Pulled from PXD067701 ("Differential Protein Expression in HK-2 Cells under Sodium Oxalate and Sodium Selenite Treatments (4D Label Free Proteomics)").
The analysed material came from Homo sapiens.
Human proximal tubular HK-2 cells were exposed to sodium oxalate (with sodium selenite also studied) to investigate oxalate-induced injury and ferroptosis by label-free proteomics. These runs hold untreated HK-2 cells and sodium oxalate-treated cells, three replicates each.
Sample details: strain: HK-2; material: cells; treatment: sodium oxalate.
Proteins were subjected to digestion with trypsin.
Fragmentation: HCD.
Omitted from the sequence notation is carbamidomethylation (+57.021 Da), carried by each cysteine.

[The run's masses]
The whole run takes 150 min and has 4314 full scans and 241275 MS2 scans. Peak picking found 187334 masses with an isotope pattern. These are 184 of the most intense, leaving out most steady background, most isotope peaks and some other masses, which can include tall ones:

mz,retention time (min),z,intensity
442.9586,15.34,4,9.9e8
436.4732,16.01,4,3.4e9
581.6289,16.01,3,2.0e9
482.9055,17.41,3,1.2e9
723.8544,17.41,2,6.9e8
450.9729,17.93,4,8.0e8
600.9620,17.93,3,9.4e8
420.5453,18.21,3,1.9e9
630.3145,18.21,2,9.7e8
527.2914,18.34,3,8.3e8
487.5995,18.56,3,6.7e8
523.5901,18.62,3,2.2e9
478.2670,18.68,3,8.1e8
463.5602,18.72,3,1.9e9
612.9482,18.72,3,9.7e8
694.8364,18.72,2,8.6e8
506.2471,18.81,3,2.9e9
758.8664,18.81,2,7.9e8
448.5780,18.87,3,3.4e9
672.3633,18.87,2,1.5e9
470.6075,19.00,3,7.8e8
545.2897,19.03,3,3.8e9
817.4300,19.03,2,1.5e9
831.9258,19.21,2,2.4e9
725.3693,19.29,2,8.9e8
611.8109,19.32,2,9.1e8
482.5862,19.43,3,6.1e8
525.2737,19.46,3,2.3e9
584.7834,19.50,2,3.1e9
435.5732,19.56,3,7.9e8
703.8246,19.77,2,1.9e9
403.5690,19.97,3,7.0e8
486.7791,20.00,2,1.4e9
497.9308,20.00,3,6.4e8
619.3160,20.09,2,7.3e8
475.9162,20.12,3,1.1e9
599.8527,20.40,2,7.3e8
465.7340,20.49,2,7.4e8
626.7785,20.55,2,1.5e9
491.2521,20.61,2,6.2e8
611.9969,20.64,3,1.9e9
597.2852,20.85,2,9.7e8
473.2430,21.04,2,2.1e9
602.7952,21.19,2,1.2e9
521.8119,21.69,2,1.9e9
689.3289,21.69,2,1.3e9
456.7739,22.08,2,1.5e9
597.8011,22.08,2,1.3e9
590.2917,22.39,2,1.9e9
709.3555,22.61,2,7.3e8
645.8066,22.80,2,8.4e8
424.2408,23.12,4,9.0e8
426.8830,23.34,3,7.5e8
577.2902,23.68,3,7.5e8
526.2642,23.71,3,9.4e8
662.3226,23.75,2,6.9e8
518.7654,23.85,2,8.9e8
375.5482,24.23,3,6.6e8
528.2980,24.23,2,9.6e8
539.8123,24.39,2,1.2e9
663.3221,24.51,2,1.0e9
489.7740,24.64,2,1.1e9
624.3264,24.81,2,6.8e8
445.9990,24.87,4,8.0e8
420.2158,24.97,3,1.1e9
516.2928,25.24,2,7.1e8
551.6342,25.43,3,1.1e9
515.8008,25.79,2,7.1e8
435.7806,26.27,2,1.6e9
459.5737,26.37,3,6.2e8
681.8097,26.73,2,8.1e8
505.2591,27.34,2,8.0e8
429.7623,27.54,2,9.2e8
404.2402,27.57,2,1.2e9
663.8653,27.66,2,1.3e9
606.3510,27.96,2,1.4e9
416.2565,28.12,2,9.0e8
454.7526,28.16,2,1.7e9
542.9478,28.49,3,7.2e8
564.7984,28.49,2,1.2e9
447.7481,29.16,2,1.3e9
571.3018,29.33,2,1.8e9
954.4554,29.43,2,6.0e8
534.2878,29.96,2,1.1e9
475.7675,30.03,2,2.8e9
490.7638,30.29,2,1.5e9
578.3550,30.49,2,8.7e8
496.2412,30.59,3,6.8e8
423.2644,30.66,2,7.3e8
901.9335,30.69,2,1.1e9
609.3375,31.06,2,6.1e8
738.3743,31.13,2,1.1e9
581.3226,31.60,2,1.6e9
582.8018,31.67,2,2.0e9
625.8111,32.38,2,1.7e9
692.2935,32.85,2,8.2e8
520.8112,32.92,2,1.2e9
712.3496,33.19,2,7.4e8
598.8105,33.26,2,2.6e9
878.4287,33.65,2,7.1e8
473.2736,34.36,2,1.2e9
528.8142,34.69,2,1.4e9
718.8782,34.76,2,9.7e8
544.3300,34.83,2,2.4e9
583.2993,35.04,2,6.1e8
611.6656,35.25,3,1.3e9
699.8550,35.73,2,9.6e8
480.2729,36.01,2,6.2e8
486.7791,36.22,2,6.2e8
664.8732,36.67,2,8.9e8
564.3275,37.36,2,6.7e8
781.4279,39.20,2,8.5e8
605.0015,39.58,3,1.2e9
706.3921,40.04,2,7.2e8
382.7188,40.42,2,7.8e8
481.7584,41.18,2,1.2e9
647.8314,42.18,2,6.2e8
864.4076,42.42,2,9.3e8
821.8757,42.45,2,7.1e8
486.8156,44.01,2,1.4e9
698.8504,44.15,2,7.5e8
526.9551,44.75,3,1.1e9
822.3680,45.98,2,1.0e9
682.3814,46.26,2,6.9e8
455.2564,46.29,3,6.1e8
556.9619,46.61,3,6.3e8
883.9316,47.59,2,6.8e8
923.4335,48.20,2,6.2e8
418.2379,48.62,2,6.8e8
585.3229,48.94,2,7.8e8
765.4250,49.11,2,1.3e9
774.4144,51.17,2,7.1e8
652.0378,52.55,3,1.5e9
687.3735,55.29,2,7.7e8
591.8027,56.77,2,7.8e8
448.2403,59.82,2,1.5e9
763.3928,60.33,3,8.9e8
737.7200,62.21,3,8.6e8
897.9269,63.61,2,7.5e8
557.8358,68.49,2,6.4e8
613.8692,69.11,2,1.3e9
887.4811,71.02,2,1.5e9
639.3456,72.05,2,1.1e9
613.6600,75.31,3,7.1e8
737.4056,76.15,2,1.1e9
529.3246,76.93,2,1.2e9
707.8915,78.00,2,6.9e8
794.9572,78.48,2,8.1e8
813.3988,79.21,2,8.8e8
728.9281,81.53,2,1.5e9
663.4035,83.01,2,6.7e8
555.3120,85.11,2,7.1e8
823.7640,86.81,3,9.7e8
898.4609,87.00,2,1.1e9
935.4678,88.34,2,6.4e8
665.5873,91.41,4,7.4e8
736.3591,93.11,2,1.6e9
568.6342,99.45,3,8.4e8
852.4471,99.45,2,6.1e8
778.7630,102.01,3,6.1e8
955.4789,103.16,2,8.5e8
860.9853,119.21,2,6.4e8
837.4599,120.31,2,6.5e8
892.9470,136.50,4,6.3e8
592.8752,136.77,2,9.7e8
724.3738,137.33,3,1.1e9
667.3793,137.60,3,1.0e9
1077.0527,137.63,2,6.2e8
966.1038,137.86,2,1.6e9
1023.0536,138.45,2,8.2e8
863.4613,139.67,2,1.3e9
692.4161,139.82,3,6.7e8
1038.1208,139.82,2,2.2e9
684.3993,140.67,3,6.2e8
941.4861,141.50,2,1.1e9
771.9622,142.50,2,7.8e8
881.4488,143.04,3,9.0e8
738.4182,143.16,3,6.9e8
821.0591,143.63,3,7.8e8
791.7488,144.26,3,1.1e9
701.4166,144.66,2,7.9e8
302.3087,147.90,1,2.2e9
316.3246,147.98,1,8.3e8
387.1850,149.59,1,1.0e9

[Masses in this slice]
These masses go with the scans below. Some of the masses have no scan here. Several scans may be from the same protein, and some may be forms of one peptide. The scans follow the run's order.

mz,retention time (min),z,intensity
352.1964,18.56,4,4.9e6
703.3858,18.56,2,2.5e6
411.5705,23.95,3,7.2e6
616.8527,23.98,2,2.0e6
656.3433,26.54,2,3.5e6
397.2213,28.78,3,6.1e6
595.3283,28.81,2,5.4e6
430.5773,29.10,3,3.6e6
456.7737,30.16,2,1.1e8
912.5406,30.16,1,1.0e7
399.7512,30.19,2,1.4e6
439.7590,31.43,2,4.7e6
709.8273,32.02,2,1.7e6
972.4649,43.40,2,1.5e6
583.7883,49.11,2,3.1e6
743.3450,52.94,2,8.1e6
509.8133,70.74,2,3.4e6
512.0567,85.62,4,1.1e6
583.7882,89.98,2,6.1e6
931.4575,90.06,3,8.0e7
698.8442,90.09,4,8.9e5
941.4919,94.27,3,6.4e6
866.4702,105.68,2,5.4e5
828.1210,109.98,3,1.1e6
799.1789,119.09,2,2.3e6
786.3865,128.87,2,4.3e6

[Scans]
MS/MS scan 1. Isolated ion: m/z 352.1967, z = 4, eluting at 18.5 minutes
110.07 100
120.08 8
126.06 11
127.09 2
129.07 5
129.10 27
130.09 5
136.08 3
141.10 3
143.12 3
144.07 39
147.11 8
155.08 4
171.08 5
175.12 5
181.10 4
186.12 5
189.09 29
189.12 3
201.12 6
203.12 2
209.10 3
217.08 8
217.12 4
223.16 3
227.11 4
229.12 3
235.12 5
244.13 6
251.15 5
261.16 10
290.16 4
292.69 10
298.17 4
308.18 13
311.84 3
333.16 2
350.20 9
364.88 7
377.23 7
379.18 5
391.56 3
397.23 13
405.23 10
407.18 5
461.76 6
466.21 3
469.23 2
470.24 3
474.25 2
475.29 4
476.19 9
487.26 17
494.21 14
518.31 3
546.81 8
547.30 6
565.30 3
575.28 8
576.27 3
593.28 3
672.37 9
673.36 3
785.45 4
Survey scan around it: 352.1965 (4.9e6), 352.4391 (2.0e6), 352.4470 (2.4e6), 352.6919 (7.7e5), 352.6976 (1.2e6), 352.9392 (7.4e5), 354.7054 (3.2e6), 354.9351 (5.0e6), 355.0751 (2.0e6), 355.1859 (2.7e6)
Likeliest peptide: DTPGLHIGKPENK
Match confidence: firm, 99%
Close rivals: none in contention
From: Short/branched chain specific acyl-CoA dehydrogenase, mitochondrial (ACADSB, P45954)
Fragment annotation: {"110.07": "imm H", "127.09": "int. PG-28", "129.10": "y1-18", "130.09": "y1-17", "147.11": "y1", "155.08": "int. PG", "186.12": "int. GK", "189.09": "a2", "217.08": "b2", "223.16": "int. LH-28", "227.11": "int. PE", "244.13": "y4(2+)", "251.15": "int. LH", "261.16": "y2", "298.17": "y11(4+)", "308.18": "y5(2+)", "364.88": "y10(3+)", "397.23": "y11(3+)", "405.23": "int. PGLH", "461.76": "y8(2+)", "487.26": "y4", "518.31": "y9(2+)", "546.81": "y10(2+)", "672.37": "y6", "785.45": "y7"}

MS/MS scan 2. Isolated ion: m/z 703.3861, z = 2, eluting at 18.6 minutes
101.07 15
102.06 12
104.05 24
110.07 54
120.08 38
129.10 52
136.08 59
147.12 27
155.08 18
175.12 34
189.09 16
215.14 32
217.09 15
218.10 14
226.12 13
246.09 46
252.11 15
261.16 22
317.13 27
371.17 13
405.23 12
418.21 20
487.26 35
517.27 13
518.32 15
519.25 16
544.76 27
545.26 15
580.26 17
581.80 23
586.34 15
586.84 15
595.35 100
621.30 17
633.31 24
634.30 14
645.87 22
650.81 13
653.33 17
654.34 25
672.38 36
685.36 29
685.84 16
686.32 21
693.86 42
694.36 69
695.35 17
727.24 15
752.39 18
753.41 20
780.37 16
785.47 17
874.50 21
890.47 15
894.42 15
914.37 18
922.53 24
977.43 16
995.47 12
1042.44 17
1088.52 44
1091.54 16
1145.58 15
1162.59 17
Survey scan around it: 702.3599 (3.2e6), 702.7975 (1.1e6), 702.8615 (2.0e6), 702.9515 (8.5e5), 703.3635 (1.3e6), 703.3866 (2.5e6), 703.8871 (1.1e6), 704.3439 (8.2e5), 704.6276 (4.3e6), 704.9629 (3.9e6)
The same neutral mass as scan 1, in a different charge state and at about the same time. Shared peaks include scan 1's b2, y1, y2, y4, y6, y7 and y9(2+).
Likeliest peptide: DTPGLHIGKPENK
Match confidence: firm, 99%
Close rivals: none in contention
From: Short/branched chain specific acyl-CoA dehydrogenase, mitochondrial (ACADSB, P45954)
Fragment annotation: {"102.06": "imm E", "110.07": "imm H", "129.10": "y1-18", "147.12": "y1", "189.09": "a2", "217.09": "b2", "261.16": "y2", "371.17": "b4", "405.23": "int. PGLH", "487.26": "y4", "518.32": "y9(2+)", "586.34": "y11-18(2+)", "586.84": "y11-17(2+)", "595.35": "y11(2+)", "621.30": "b6", "645.87": "y12(2+)", "672.38": "y6", "785.47": "y7", "922.53": "y8"}

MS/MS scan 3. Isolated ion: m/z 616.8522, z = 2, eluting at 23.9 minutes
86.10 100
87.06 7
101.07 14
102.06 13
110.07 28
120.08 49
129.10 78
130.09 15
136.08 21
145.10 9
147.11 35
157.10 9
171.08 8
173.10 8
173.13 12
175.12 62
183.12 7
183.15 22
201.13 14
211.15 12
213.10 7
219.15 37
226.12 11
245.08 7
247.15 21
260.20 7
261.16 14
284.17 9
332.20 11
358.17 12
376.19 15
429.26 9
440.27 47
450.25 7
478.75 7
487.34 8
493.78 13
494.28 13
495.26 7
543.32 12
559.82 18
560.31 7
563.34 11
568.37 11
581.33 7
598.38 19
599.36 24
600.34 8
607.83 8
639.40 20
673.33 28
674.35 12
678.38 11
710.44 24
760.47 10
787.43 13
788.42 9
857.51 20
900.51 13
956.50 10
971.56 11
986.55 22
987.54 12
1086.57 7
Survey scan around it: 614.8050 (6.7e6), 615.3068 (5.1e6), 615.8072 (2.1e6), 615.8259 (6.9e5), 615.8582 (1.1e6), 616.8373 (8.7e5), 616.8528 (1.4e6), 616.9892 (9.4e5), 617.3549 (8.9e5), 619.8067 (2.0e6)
Likeliest peptide: FVEFAAKPPAR
Match confidence: firm, 99%
Close rivals: none in contention
From: Paraspeckle component 1 (PSPC1, Q8WXF1)
Fragment annotation: {"102.06": "imm E", "120.08": "imm F", "175.12": "y1", "219.15": "a2", "247.15": "b2", "376.19": "b3", "429.26": "y8(2+)", "440.27": "y4", "493.78": "y9(2+)", "494.28": "b9(2+)", "568.37": "y5", "639.40": "y6", "710.44": "y7", "857.51": "y8", "986.55": "y9", "987.54": "b9"}

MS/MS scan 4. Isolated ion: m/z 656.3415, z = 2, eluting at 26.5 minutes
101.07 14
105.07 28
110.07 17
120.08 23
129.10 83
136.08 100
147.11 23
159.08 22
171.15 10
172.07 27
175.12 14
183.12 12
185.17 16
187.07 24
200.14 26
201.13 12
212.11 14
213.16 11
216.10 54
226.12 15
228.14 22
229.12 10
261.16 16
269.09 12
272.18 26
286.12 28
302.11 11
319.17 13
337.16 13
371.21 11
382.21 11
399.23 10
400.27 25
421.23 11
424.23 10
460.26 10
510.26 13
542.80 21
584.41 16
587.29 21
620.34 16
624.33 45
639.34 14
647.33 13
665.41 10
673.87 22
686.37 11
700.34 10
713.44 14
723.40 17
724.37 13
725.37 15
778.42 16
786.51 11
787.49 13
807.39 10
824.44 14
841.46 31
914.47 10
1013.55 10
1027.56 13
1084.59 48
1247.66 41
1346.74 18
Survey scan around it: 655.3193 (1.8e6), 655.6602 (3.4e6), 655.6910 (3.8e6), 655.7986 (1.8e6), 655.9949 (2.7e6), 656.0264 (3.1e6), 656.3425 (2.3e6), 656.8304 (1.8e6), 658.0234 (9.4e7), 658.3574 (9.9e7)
Likeliest peptide: NPSVEVVYYNK
Match confidence: good, 90%
Close rivals: none in contention
From: Sideroflexin-3 (SFXN3, Q9BWM7)
Fragment annotation: {"129.10": "y1-18", "136.08": "imm Y", "147.11": "y1", "212.11": "b2", "261.16": "y2", "424.23": "y3", "587.29": "y4", "647.33": "prec-18(2+)", "686.37": "y5", "914.47": "y7", "1013.55": "y8"}

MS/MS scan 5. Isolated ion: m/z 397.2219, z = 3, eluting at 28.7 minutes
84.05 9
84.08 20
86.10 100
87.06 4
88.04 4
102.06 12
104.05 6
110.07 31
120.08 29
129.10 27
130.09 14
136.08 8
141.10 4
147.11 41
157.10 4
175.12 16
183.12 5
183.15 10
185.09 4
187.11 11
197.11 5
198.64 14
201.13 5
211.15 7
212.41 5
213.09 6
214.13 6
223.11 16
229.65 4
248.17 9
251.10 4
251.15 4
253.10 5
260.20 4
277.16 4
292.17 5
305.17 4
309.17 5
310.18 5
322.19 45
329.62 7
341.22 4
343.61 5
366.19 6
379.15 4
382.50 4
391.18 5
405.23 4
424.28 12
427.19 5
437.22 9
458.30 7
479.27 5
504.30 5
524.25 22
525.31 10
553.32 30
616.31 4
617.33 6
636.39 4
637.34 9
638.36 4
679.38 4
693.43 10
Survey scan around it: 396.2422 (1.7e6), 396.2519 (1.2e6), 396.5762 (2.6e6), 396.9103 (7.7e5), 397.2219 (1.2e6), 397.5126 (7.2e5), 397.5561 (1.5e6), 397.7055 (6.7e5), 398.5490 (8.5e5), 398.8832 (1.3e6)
Likeliest peptide: GRPLELSDFR
Match confidence: firm, 99%
Close rivals: none in contention
From: Lamina-associated polypeptide 2, isoforms beta/gamma (TMPO, P42167)
Fragment annotation: {"84.05": "imm E-18", "86.10": "imm L/I", "88.04": "imm D", "102.06": "imm E", "120.08": "imm F", "175.12": "y1", "197.11": "b2-17", "214.13": "b2", "277.16": "b5(2+)", "305.17": "y2-17", "322.19": "y2", "424.28": "b4", "437.22": "y3", "524.25": "y4", "553.32": "b5", "637.34": "y5"}

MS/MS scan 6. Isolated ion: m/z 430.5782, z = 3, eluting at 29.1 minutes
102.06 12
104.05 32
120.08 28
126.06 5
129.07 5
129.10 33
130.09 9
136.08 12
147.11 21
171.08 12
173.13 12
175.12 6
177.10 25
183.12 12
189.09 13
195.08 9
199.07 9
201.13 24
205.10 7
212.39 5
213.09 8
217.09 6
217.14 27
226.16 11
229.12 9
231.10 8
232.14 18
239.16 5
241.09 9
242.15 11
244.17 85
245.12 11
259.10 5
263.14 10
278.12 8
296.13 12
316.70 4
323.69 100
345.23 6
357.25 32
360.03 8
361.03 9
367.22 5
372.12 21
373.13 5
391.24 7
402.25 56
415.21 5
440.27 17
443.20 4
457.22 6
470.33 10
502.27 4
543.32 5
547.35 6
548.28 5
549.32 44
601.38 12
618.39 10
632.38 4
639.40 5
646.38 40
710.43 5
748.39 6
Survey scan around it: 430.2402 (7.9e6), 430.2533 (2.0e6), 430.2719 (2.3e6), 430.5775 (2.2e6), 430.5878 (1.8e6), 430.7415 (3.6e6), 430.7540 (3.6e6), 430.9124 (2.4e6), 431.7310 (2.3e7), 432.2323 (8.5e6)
Relative to scan 3, the neutral mass is about 57.02 Da heavier. The peaks in common include scan 3's y1, y4, y6 and y7.
Likeliest peptide: GFVEFAAKPPAR
Match confidence: good, 90%
Close rivals: none in contention
From: Paraspeckle component 1 (PSPC1, Q8WXF1)
Fragment annotation: {"102.06": "imm E", "120.08": "imm F", "175.12": "y1", "177.10": "a2", "205.10": "b2", "440.27": "y4", "543.32": "y10(2+)", "639.40": "y6", "710.43": "y7"}

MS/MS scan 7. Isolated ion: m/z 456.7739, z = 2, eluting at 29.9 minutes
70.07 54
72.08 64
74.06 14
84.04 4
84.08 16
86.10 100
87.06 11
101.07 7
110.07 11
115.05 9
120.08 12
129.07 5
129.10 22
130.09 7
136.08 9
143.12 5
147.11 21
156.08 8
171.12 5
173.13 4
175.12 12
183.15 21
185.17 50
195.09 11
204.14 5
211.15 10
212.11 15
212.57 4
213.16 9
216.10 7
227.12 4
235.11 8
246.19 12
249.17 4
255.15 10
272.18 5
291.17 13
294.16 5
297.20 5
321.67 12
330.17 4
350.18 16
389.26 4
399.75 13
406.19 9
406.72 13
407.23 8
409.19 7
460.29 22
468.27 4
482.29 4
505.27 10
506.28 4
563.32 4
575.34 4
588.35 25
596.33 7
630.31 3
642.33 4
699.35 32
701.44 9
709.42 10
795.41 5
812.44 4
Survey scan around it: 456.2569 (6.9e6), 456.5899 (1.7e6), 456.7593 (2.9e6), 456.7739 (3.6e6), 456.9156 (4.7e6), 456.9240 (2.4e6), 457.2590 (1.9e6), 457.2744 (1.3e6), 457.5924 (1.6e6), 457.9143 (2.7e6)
Likeliest peptide: GGPLQALTR
Match confidence: firm, 99%
Close rivals: none in contention
From: Lamina-associated polypeptide 2, isoforms beta/gamma (TMPO, P42167)
Fragment annotation: {"70.07": "imm P", "74.06": "imm T", "84.04": "imm Q-17", "86.10": "imm L/I", "87.06": "a2", "101.07": "imm Q", "115.05": "b2", "175.12": "y1", "212.11": "b3", "389.26": "y3", "399.75": "y7(2+)", "460.29": "y4", "506.28": "b6-18", "588.35": "y5", "701.44": "y6"}

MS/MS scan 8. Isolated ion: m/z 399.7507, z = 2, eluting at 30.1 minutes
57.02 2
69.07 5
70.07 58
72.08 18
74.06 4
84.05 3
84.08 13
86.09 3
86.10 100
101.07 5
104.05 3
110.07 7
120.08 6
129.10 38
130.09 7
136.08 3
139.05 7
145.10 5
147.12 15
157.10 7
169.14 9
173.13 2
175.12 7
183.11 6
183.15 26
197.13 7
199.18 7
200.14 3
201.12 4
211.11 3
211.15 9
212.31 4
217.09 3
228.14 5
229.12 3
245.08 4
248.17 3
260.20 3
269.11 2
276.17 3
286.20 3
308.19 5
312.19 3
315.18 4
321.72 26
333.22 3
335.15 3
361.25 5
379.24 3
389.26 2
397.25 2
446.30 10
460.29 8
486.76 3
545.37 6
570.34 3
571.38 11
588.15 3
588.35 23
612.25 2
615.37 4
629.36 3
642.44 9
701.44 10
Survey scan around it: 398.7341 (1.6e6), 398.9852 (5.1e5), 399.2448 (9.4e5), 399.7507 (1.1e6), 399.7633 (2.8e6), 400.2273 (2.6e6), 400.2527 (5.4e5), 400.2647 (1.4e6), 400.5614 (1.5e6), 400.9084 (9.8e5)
Relative to scan 7, this peptide measures about 114.05 Da lighter. Shared peaks include scan 7's y1, y3, y4, y5 and y6.
Likeliest peptide: PLQALTR
Match confidence: good, 90%
Close rivals: none in contention
From: Lamina-associated polypeptide 2, isoforms beta/gamma (TMPO, P42167)
Fragment annotation: {"70.07": "imm P", "74.06": "imm T", "84.05": "imm Q-17", "86.10": "imm L/I", "101.07": "imm Q", "175.12": "y1", "183.15": "a2", "211.15": "b2", "276.17": "y2", "389.26": "y3", "460.29": "y4", "570.34": "y5-18", "588.35": "y5", "701.44": "y6"}

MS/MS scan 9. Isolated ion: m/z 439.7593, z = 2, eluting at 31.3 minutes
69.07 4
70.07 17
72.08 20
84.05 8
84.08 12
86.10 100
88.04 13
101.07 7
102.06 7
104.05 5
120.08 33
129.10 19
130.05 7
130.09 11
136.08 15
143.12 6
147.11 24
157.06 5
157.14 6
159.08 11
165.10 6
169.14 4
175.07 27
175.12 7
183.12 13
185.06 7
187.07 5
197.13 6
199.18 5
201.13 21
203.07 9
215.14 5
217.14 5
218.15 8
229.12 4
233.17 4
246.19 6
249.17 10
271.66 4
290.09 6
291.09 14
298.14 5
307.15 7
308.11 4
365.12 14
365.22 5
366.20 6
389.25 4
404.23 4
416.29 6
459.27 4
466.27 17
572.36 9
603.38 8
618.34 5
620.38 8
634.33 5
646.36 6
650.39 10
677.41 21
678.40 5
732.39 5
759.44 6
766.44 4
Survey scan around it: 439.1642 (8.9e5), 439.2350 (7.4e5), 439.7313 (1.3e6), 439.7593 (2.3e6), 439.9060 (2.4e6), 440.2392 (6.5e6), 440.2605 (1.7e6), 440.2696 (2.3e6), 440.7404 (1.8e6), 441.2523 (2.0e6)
Likeliest peptide: EVAITFAK
Match confidence: firm, 98%
Close rivals: none in contention
From: Trifunctional enzyme subunit alpha, mitochondrial (HADHA, P40939)
Fragment annotation: {"72.08": "imm V", "84.05": "imm E-18", "84.08": "imm K-17", "86.10": "imm L/I", "102.06": "a1", "120.08": "imm F", "129.10": "y1-18", "130.09": "y1-17", "147.11": "y1", "201.13": "a2", "218.15": "y2", "229.12": "b2", "365.22": "y3", "466.27": "y4", "650.39": "y6", "732.39": "b7"}

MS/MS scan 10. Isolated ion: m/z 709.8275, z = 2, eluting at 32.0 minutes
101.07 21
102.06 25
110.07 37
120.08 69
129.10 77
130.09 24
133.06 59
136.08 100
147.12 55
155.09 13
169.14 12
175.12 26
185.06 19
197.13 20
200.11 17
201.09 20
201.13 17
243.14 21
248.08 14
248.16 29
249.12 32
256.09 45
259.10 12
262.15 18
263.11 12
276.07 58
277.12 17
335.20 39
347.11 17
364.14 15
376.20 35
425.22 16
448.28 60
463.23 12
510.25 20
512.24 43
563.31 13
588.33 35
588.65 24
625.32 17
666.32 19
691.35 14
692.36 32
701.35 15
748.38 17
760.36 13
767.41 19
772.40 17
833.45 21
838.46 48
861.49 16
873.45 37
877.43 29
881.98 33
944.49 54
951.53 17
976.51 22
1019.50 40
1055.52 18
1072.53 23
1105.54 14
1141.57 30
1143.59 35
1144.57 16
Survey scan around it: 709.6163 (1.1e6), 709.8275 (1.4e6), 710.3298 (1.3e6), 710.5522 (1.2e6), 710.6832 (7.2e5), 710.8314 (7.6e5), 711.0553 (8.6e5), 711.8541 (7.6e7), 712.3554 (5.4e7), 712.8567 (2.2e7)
Likeliest peptide: DCAQATFISYDK
Match confidence: firm, 99%
Close rivals: none in contention
From: Cleavage and polyadenylation specificity factor subunit 1 (CPSF1, Q10570)
Fragment annotation: {"101.07": "imm Q", "120.08": "imm F", "129.10": "y1-18", "130.09": "y1-17", "136.08": "imm Y", "147.12": "y1", "248.08": "a2", "262.15": "y2", "276.07": "b2", "347.11": "b3", "425.22": "y3", "512.24": "y4", "625.32": "y5", "772.40": "y6", "873.45": "y7", "944.49": "y8", "1055.52": "y9-17", "1072.53": "y9", "1143.59": "y10"}

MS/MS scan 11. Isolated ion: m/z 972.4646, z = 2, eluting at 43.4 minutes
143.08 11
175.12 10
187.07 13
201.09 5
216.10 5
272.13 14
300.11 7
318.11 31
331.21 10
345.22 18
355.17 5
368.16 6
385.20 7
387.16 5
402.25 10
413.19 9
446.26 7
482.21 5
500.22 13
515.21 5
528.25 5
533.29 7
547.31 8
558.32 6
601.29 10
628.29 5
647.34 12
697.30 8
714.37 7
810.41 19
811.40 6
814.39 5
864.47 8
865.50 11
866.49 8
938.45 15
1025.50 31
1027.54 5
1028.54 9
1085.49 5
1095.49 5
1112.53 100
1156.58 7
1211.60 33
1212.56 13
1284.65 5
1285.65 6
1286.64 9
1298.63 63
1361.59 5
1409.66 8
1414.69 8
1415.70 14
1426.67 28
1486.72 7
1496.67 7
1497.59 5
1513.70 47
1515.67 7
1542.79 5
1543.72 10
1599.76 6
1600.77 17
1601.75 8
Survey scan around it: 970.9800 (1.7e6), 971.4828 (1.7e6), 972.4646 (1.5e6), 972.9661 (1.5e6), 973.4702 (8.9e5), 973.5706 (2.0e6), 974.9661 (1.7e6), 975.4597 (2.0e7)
Likeliest peptide: EGMLSQSVSSQYNMAGVR
Match confidence: firm, 99%
Close rivals: none in contention
From: Methylosome subunit pICln (CLNS1A, P54105)
Fragment annotation: {"175.12": "y1", "187.07": "b2", "216.10": "int. SQ", "300.11": "b3-18", "318.11": "b3", "331.21": "y3", "402.25": "y4", "413.19": "b4-18", "500.22": "b5-18", "533.29": "y5", "628.29": "b6-18", "647.34": "y6", "810.41": "y7", "814.39": "b8-18", "938.45": "y8", "1025.50": "y9", "1095.49": "y10-17", "1112.53": "y10", "1211.60": "y11", "1298.63": "y12", "1409.66": "y13-17", "1426.67": "y13", "1496.67": "y14-17", "1513.70": "y14"}

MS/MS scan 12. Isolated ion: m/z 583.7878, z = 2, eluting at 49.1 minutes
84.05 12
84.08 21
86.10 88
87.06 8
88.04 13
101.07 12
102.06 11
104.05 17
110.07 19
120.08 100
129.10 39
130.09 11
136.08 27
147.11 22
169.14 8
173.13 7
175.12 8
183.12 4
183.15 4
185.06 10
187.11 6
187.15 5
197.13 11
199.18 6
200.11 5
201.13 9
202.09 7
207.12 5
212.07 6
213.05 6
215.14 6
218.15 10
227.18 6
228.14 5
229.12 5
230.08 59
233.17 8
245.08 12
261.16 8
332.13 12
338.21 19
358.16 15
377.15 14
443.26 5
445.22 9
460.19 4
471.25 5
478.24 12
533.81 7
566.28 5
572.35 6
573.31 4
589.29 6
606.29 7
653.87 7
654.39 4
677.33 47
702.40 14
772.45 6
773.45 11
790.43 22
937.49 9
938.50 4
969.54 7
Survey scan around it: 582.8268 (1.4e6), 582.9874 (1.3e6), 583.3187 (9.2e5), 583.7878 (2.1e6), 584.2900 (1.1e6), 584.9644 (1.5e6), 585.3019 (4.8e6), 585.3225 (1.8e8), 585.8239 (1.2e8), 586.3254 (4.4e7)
Likeliest peptide: DNFLAQMEAK
Match confidence: firm, 99%
Close rivals: none in contention
From: DnaJ homolog subfamily C member 9 (DNAJC9, Q8WXX5)
Fragment annotation: {"84.05": "imm E-18", "84.08": "imm K-17", "86.10": "imm L/I", "87.06": "imm N", "88.04": "a1", "101.07": "imm Q", "102.06": "imm E", "104.05": "imm M", "120.08": "imm F", "129.10": "y1-18", "130.09": "y1-17", "147.11": "y1", "200.11": "int. AQ", "201.13": "y2-17", "202.09": "a2", "212.07": "b2-18", "213.05": "b2-17", "218.15": "y2", "230.08": "b2", "377.15": "b3", "460.19": "int. AQME", "478.24": "y4", "606.29": "y5", "677.33": "y6", "790.43": "y7", "937.49": "y8"}

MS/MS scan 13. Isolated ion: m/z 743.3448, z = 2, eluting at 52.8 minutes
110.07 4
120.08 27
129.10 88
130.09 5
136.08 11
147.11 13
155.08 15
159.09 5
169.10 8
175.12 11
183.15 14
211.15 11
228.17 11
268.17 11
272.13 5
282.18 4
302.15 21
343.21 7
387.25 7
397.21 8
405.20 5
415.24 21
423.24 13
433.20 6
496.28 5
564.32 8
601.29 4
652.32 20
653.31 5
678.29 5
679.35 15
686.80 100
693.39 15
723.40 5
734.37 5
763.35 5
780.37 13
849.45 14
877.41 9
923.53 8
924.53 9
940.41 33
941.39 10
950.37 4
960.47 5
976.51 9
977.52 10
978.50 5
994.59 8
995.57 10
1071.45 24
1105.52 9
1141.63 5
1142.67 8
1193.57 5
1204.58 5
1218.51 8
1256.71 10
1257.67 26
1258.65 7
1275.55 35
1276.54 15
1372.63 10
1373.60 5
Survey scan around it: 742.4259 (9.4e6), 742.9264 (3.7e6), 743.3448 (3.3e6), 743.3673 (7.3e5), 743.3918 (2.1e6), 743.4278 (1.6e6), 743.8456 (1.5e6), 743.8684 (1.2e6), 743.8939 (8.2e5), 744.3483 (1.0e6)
Likeliest peptide: IPGFMCQGGDFTR
Match confidence: firm, 99%
Close rivals: none in contention
From: Peptidyl-prolyl cis-trans isomerase A (PPIA, P62937) (or a close relative)
Fragment annotation: {"120.08": "imm F", "175.12": "y1", "183.15": "a2", "211.15": "b2", "268.17": "b3", "302.15": "int. PGF", "415.24": "b4", "423.24": "y3", "433.20": "int. PGFM", "652.32": "y6", "678.29": "y12-17(2+)", "686.80": "y12(2+)", "763.35": "y7-17", "780.37": "y7", "940.41": "y8", "1071.45": "y9", "1218.51": "y10", "1275.55": "y11"}

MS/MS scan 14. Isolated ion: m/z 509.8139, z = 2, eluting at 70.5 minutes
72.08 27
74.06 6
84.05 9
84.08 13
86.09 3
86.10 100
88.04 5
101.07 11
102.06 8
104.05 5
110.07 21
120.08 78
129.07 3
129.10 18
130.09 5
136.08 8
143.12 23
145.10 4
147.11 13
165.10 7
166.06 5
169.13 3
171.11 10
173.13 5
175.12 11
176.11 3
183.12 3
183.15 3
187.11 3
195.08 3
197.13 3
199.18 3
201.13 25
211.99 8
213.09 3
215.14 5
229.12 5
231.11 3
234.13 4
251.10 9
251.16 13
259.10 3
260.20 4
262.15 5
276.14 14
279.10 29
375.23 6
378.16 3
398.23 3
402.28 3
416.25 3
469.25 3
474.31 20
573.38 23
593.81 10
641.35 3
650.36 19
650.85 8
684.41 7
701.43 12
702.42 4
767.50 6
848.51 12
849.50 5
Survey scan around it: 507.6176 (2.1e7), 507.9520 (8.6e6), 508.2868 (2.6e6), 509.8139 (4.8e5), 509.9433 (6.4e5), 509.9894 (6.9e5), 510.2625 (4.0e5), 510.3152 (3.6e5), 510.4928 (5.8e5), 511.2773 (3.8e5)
Likeliest peptide: GIFQVVISR
Match confidence: firm, 99%
Close rivals: none in contention
From: Sideroflexin-3 (SFXN3, Q9BWM7)
Fragment annotation: {"72.08": "imm V", "84.05": "imm Q-17", "86.10": "imm L/I", "101.07": "imm Q", "120.08": "imm F", "143.12": "a2", "171.11": "b2", "173.13": "int. IS-28", "175.12": "y1", "183.12": "int. IS-18", "201.13": "int. IS", "262.15": "y2", "276.14": "int. FQ", "375.23": "y3", "416.25": "y7-17(2+)", "474.31": "y4", "573.38": "y5", "684.41": "y6-17", "701.43": "y6", "848.51": "y7"}

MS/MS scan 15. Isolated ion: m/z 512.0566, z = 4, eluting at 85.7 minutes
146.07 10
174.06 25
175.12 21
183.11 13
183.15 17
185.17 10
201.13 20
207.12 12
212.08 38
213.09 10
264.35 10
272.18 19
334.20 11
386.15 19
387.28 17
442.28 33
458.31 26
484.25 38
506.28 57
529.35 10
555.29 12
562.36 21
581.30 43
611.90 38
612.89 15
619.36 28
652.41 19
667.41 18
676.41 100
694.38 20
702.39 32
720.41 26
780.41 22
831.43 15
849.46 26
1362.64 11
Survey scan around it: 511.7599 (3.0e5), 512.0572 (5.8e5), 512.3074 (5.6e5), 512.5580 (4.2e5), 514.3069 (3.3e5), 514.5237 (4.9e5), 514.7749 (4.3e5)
Likeliest peptide: KPEEPIEVIRPDIAALVR
Match confidence: good, 90%
Close rivals: none in contention
From: Probable glutathione peroxidase 8 (GPX8, Q8TED1)
Fragment annotation: {"175.12": "y1", "213.09": "int. PD", "387.28": "y3", "458.31": "y4", "484.25": "b4", "506.28": "b13(3+)", "529.35": "y5", "562.36": "y10(2+)", "581.30": "b5", "611.90": "y11(2+)", "667.41": "y12-18(2+)", "676.41": "y12(2+)", "694.38": "b6", "702.39": "b12(2+)"}

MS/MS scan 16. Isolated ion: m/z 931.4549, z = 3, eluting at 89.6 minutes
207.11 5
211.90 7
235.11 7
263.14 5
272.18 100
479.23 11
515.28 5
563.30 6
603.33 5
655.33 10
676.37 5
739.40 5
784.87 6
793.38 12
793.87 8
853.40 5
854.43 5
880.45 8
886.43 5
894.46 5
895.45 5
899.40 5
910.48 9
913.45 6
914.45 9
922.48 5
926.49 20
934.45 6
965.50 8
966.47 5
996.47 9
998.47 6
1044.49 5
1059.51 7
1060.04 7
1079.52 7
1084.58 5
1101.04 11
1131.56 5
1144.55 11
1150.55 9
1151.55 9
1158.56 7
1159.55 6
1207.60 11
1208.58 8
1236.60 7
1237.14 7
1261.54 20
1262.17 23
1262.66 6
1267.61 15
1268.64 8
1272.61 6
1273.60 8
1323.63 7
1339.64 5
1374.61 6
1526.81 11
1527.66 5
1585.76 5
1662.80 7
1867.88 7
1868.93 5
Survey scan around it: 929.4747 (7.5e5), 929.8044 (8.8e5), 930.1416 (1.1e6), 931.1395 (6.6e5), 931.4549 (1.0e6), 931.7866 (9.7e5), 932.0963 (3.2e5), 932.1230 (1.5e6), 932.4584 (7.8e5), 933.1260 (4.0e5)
Likeliest peptide: HTGPGILSMANAGPNTN[Deamidated]GSQFFICTAK
Match confidence: fair, 80%
Close rivals: HTGPGILSMANAGPN[Deamidated]TNGSQFFICTAK (speculative, 10%); HTGPGILSMANAGPNTNGSQ[Deamidated]FFICTAK (speculative, 5%)
From: Peptidyl-prolyl cis-trans isomerase A (PPIA, P62937)
Fragment annotation for the leading candidate: {"479.23": "y4", "563.30": "b6", "676.37": "b7", "739.40": "y6", "784.87": "y14-17(2+)", "793.38": "y14(2+)", "886.43": "y7", "894.46": "b9", "965.50": "b10", "1079.52": "b11", "1150.55": "b12", "1151.55": "b12 isotope", "1158.56": "y10", "1207.60": "b13", "1273.60": "y11", "1323.63": "b26(2+)", "1374.61": "y12", "1585.76": "y14"}

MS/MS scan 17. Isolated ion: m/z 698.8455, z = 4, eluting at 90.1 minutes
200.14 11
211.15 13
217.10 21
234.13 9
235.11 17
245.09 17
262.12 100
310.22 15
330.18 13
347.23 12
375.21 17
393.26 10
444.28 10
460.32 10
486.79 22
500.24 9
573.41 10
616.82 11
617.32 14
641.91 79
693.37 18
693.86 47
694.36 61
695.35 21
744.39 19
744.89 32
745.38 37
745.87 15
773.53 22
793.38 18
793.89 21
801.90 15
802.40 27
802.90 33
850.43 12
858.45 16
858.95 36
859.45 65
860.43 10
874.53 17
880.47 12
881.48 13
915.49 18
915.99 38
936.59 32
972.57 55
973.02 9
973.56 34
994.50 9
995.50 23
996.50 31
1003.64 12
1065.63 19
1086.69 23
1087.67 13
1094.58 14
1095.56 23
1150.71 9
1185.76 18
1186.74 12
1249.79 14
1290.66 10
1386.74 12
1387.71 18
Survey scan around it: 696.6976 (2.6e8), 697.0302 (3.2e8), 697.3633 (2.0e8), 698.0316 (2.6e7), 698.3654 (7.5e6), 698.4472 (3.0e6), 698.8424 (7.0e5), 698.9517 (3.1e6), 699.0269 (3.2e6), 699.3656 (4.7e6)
Likeliest peptide: unknown

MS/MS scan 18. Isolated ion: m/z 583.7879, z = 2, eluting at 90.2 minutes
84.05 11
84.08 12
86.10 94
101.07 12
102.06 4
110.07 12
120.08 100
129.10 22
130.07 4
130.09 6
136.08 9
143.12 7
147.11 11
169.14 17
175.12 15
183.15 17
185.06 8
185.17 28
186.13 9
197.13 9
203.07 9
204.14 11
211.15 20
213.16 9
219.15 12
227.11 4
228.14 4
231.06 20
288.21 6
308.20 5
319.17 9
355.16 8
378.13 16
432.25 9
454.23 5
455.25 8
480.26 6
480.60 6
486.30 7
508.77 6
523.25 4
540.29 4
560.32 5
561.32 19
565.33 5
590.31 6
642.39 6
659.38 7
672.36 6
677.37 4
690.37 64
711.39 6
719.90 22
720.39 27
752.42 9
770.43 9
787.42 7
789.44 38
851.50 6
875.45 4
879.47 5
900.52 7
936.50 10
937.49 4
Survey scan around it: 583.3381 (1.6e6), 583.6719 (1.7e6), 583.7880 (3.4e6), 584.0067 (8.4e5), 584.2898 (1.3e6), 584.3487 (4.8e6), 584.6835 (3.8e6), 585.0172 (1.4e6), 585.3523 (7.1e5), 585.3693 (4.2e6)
Likeliest peptide: DDFVECLLR
Match confidence: firm, 99%
Close rivals: none in contention
From: NADH dehydrogenase [ubiquinone] iron-sulfur protein 5 (NDUFS5, O43920)
Fragment annotation: {"84.05": "imm E-18", "86.10": "imm L/I", "102.06": "imm E", "120.08": "imm F", "175.12": "y1", "203.07": "a2", "231.06": "b2", "288.21": "y2", "378.13": "b3", "561.32": "y4", "672.36": "y5-18", "690.37": "y5", "789.44": "y6", "936.50": "y7"}

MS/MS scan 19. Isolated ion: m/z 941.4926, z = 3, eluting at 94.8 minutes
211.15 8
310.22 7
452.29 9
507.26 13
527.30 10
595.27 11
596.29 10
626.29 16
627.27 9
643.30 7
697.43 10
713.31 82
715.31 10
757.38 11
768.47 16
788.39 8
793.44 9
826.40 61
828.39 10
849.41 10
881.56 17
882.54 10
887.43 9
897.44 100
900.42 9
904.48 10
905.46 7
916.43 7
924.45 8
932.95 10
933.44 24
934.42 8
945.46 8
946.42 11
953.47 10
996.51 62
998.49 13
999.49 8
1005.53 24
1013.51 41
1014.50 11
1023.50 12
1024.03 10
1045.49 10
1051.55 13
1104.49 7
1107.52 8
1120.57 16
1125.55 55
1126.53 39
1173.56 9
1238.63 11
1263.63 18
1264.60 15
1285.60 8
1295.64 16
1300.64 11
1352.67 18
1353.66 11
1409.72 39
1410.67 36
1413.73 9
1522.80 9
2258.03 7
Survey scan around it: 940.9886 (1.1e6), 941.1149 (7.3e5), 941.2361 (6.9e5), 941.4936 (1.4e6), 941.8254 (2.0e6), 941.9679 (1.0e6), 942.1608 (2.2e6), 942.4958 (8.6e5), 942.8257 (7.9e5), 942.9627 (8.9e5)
Likeliest peptide: STKPIVAAIN[Deamidated]GSCLGGGLEVAISCQYR
Match confidence: tentative, 60%
Close rivals: none in contention
From: Trifunctional enzyme subunit alpha, mitochondrial (HADHA, P40939), if the peptide is right
Fragment annotation: {"310.22": "int. PIV", "452.29": "int. PIVAA", "527.30": "b11(2+)", "626.29": "y4", "697.43": "b7", "713.31": "y5", "768.47": "b8", "826.40": "y6", "881.56": "b9", "897.44": "y7", "905.46": "b19-17(2+)", "996.51": "y8", "1107.52": "y9-18", "1125.55": "y9", "1238.63": "y10", "1295.64": "y11", "1300.64": "b13", "1352.67": "y12", "1409.72": "y13", "1413.73": "b14", "1522.80": "y14"}

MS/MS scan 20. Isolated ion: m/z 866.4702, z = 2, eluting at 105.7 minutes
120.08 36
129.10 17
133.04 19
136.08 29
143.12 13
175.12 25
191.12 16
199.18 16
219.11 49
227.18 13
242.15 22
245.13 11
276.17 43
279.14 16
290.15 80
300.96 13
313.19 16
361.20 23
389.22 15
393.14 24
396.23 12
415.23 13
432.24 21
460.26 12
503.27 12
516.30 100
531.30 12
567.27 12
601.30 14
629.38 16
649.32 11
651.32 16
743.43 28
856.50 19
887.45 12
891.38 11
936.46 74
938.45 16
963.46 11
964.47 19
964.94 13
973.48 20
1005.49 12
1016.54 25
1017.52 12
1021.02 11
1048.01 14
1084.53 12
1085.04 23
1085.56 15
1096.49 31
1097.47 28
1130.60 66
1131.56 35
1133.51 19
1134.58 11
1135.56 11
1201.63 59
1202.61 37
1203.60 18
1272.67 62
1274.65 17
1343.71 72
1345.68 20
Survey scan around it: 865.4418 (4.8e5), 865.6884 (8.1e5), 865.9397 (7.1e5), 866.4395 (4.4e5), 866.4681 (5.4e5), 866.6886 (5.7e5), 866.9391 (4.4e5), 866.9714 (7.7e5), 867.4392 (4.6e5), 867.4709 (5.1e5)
Likeliest peptide: FAAVAAANCINIPLMR
Match confidence: firm, 99%
Close rivals: none in contention
From: Sideroflexin-3 (SFXN3, Q9BWM7) (or a close relative)
Fragment annotation: {"120.08": "imm F", "133.04": "imm C(cam)", "175.12": "y1", "191.12": "a2", "219.11": "b2", "242.15": "int. AAV", "290.15": "b3", "313.19": "int. AAVA", "389.22": "b4", "460.26": "b5", "516.30": "y4", "531.30": "b6", "629.38": "y5", "743.43": "y6", "1016.54": "y8", "1130.60": "y9", "1201.63": "y10", "1272.67": "y11", "1343.71": "y12"}

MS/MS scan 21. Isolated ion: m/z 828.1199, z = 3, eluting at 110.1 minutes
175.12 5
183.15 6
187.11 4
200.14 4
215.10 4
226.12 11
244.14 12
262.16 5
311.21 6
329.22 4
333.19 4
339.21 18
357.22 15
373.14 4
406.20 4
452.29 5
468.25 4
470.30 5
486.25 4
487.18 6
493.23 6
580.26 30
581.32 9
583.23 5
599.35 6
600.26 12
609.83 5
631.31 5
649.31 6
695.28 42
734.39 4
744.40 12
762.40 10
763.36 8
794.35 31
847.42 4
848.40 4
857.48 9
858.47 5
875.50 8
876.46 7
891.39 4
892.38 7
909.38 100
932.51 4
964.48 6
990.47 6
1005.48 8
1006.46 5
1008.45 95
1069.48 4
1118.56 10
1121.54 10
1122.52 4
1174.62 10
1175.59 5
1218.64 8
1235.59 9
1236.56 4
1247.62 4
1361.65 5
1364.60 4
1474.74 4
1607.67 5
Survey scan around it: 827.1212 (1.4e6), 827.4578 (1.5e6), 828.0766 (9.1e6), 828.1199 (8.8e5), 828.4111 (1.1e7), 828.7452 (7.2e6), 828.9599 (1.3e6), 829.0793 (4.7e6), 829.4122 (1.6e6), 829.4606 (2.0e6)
Likeliest peptide: no reliable match

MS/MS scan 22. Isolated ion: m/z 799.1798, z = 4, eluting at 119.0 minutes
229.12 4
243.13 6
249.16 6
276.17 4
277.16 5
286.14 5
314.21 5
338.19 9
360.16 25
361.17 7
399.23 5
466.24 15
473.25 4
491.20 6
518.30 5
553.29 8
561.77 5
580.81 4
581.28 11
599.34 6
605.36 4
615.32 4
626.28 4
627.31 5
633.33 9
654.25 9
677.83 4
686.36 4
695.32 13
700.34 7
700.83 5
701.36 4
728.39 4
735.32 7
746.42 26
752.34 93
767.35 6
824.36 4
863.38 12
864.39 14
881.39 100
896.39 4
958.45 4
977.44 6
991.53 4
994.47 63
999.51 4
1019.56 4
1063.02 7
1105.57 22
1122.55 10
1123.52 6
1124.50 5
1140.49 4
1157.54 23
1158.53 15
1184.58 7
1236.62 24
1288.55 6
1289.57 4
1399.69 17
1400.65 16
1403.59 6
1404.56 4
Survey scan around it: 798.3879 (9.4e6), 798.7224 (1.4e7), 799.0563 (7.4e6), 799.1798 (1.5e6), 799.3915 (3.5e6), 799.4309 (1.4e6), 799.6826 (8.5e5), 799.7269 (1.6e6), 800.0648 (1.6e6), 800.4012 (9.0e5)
Likeliest peptide: unassigned

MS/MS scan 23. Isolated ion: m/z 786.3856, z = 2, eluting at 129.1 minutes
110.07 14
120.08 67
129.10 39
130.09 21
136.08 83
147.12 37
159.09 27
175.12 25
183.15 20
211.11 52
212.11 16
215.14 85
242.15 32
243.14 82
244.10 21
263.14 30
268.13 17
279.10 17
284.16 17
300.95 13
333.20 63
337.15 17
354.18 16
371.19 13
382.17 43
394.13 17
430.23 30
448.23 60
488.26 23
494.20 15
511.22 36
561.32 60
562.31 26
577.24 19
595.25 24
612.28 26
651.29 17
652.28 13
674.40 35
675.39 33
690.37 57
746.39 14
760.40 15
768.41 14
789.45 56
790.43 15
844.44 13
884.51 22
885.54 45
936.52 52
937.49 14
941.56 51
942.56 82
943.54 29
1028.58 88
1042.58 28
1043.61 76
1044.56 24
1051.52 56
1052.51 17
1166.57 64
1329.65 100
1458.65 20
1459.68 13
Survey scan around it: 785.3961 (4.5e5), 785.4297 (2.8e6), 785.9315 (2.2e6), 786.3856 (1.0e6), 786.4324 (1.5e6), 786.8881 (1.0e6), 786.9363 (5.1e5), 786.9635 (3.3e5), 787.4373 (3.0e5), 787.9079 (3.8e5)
Compared with scan 18, this peptide measures about 405.20 Da heavier. The peaks in common include scan 18's y1, y4, y5 and y7.
Likeliest peptide: IEYDDFVECLLR
Match confidence: firm, 99%
Close rivals: none in contention
From: NADH dehydrogenase [ubiquinone] iron-sulfur protein 5 (NDUFS5, O43920)
Fragment annotation: {"120.08": "imm F", "136.08": "imm Y", "175.12": "y1", "215.14": "a2", "243.14": "b2", "394.13": "int. YDD", "561.32": "y4", "690.37": "y5", "936.52": "y7", "1051.52": "y8", "1166.57": "y9", "1329.65": "y10", "1458.65": "y11"}

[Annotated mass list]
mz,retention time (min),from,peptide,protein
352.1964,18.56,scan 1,DTPGLHIGKPENK,ACADSB
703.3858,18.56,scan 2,DTPGLHIGKPENK,ACADSB
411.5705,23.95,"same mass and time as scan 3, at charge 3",FVEFAAKPPAR,PSPC1
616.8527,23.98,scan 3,FVEFAAKPPAR,PSPC1
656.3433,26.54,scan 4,NPSVEVVYYNK,SFXN3
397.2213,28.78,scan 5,GRPLELSDFR,TMPO
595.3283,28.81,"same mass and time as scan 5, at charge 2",GRPLELSDFR,TMPO
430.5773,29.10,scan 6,GFVEFAAKPPAR,PSPC1
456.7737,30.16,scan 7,GGPLQALTR,TMPO
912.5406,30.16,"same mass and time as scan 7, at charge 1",GGPLQALTR,TMPO
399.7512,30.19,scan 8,PLQALTR,TMPO
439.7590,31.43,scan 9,EVAITFAK,HADHA
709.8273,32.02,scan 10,DCAQATFISYDK,CPSF1
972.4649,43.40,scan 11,EGMLSQSVSSQYNMAGVR,CLNS1A
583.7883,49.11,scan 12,DNFLAQMEAK,DNAJC9
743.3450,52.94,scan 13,IPGFMCQGGDFTR,PPIA (or a close relative)
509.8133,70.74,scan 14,GIFQVVISR,SFXN3
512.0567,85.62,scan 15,KPEEPIEVIRPDIAALVR,GPX8
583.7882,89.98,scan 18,DDFVECLLR,NDUFS5
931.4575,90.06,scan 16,HTGPGILSMANAGPNTN[Deamidated]GSQFFICTAK (site uncertain),PPIA
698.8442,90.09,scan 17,not assigned,-
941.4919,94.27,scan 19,STKPIVAAIN[Deamidated]GSCLGGGLEVAISCQYR (uncertain),"HADHA, if the peptide is right"
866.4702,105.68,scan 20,FAAVAAANCINIPLMR,SFXN3 (or a close relative)
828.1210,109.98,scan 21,not assigned,-
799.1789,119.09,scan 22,not assigned,-
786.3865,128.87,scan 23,IEYDDFVECLLR,NDUFS5

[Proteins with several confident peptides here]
- Scans 3 and 6: 2 peptides of Paraspeckle component 1 (PSPC1, Q8WXF1). These scans cover residues 199-210 of its 523 residues.
- Scans 4, 14 and 20: 3 peptides of Sideroflexin-3 (SFXN3, Q9BWM7). These scans cover residues 181-196, 224-232 and 309-319 of its 321 residues. 1 of the peptides could also come from a close relative.
- Scans 5, 7 and 8: 3 peptides of Lamina-associated polypeptide 2, isoforms beta/gamma (TMPO, P42167). These scans cover residues 240-248 and 372-381 of its 454 residues.
- Scans 13 and 16: 2 peptides of Peptidyl-prolyl cis-trans isomerase A (PPIA, P62937). These scans cover residues 57-69 and 92-118 of its 165 residues. 1 of the peptides could also come from a close relative.
- Scans 18 and 23: 2 peptides of NADH dehydrogenase [ubiquinone] iron-sulfur protein 5 (NDUFS5, O43920). These scans cover residues 58-69 of its 106 residues.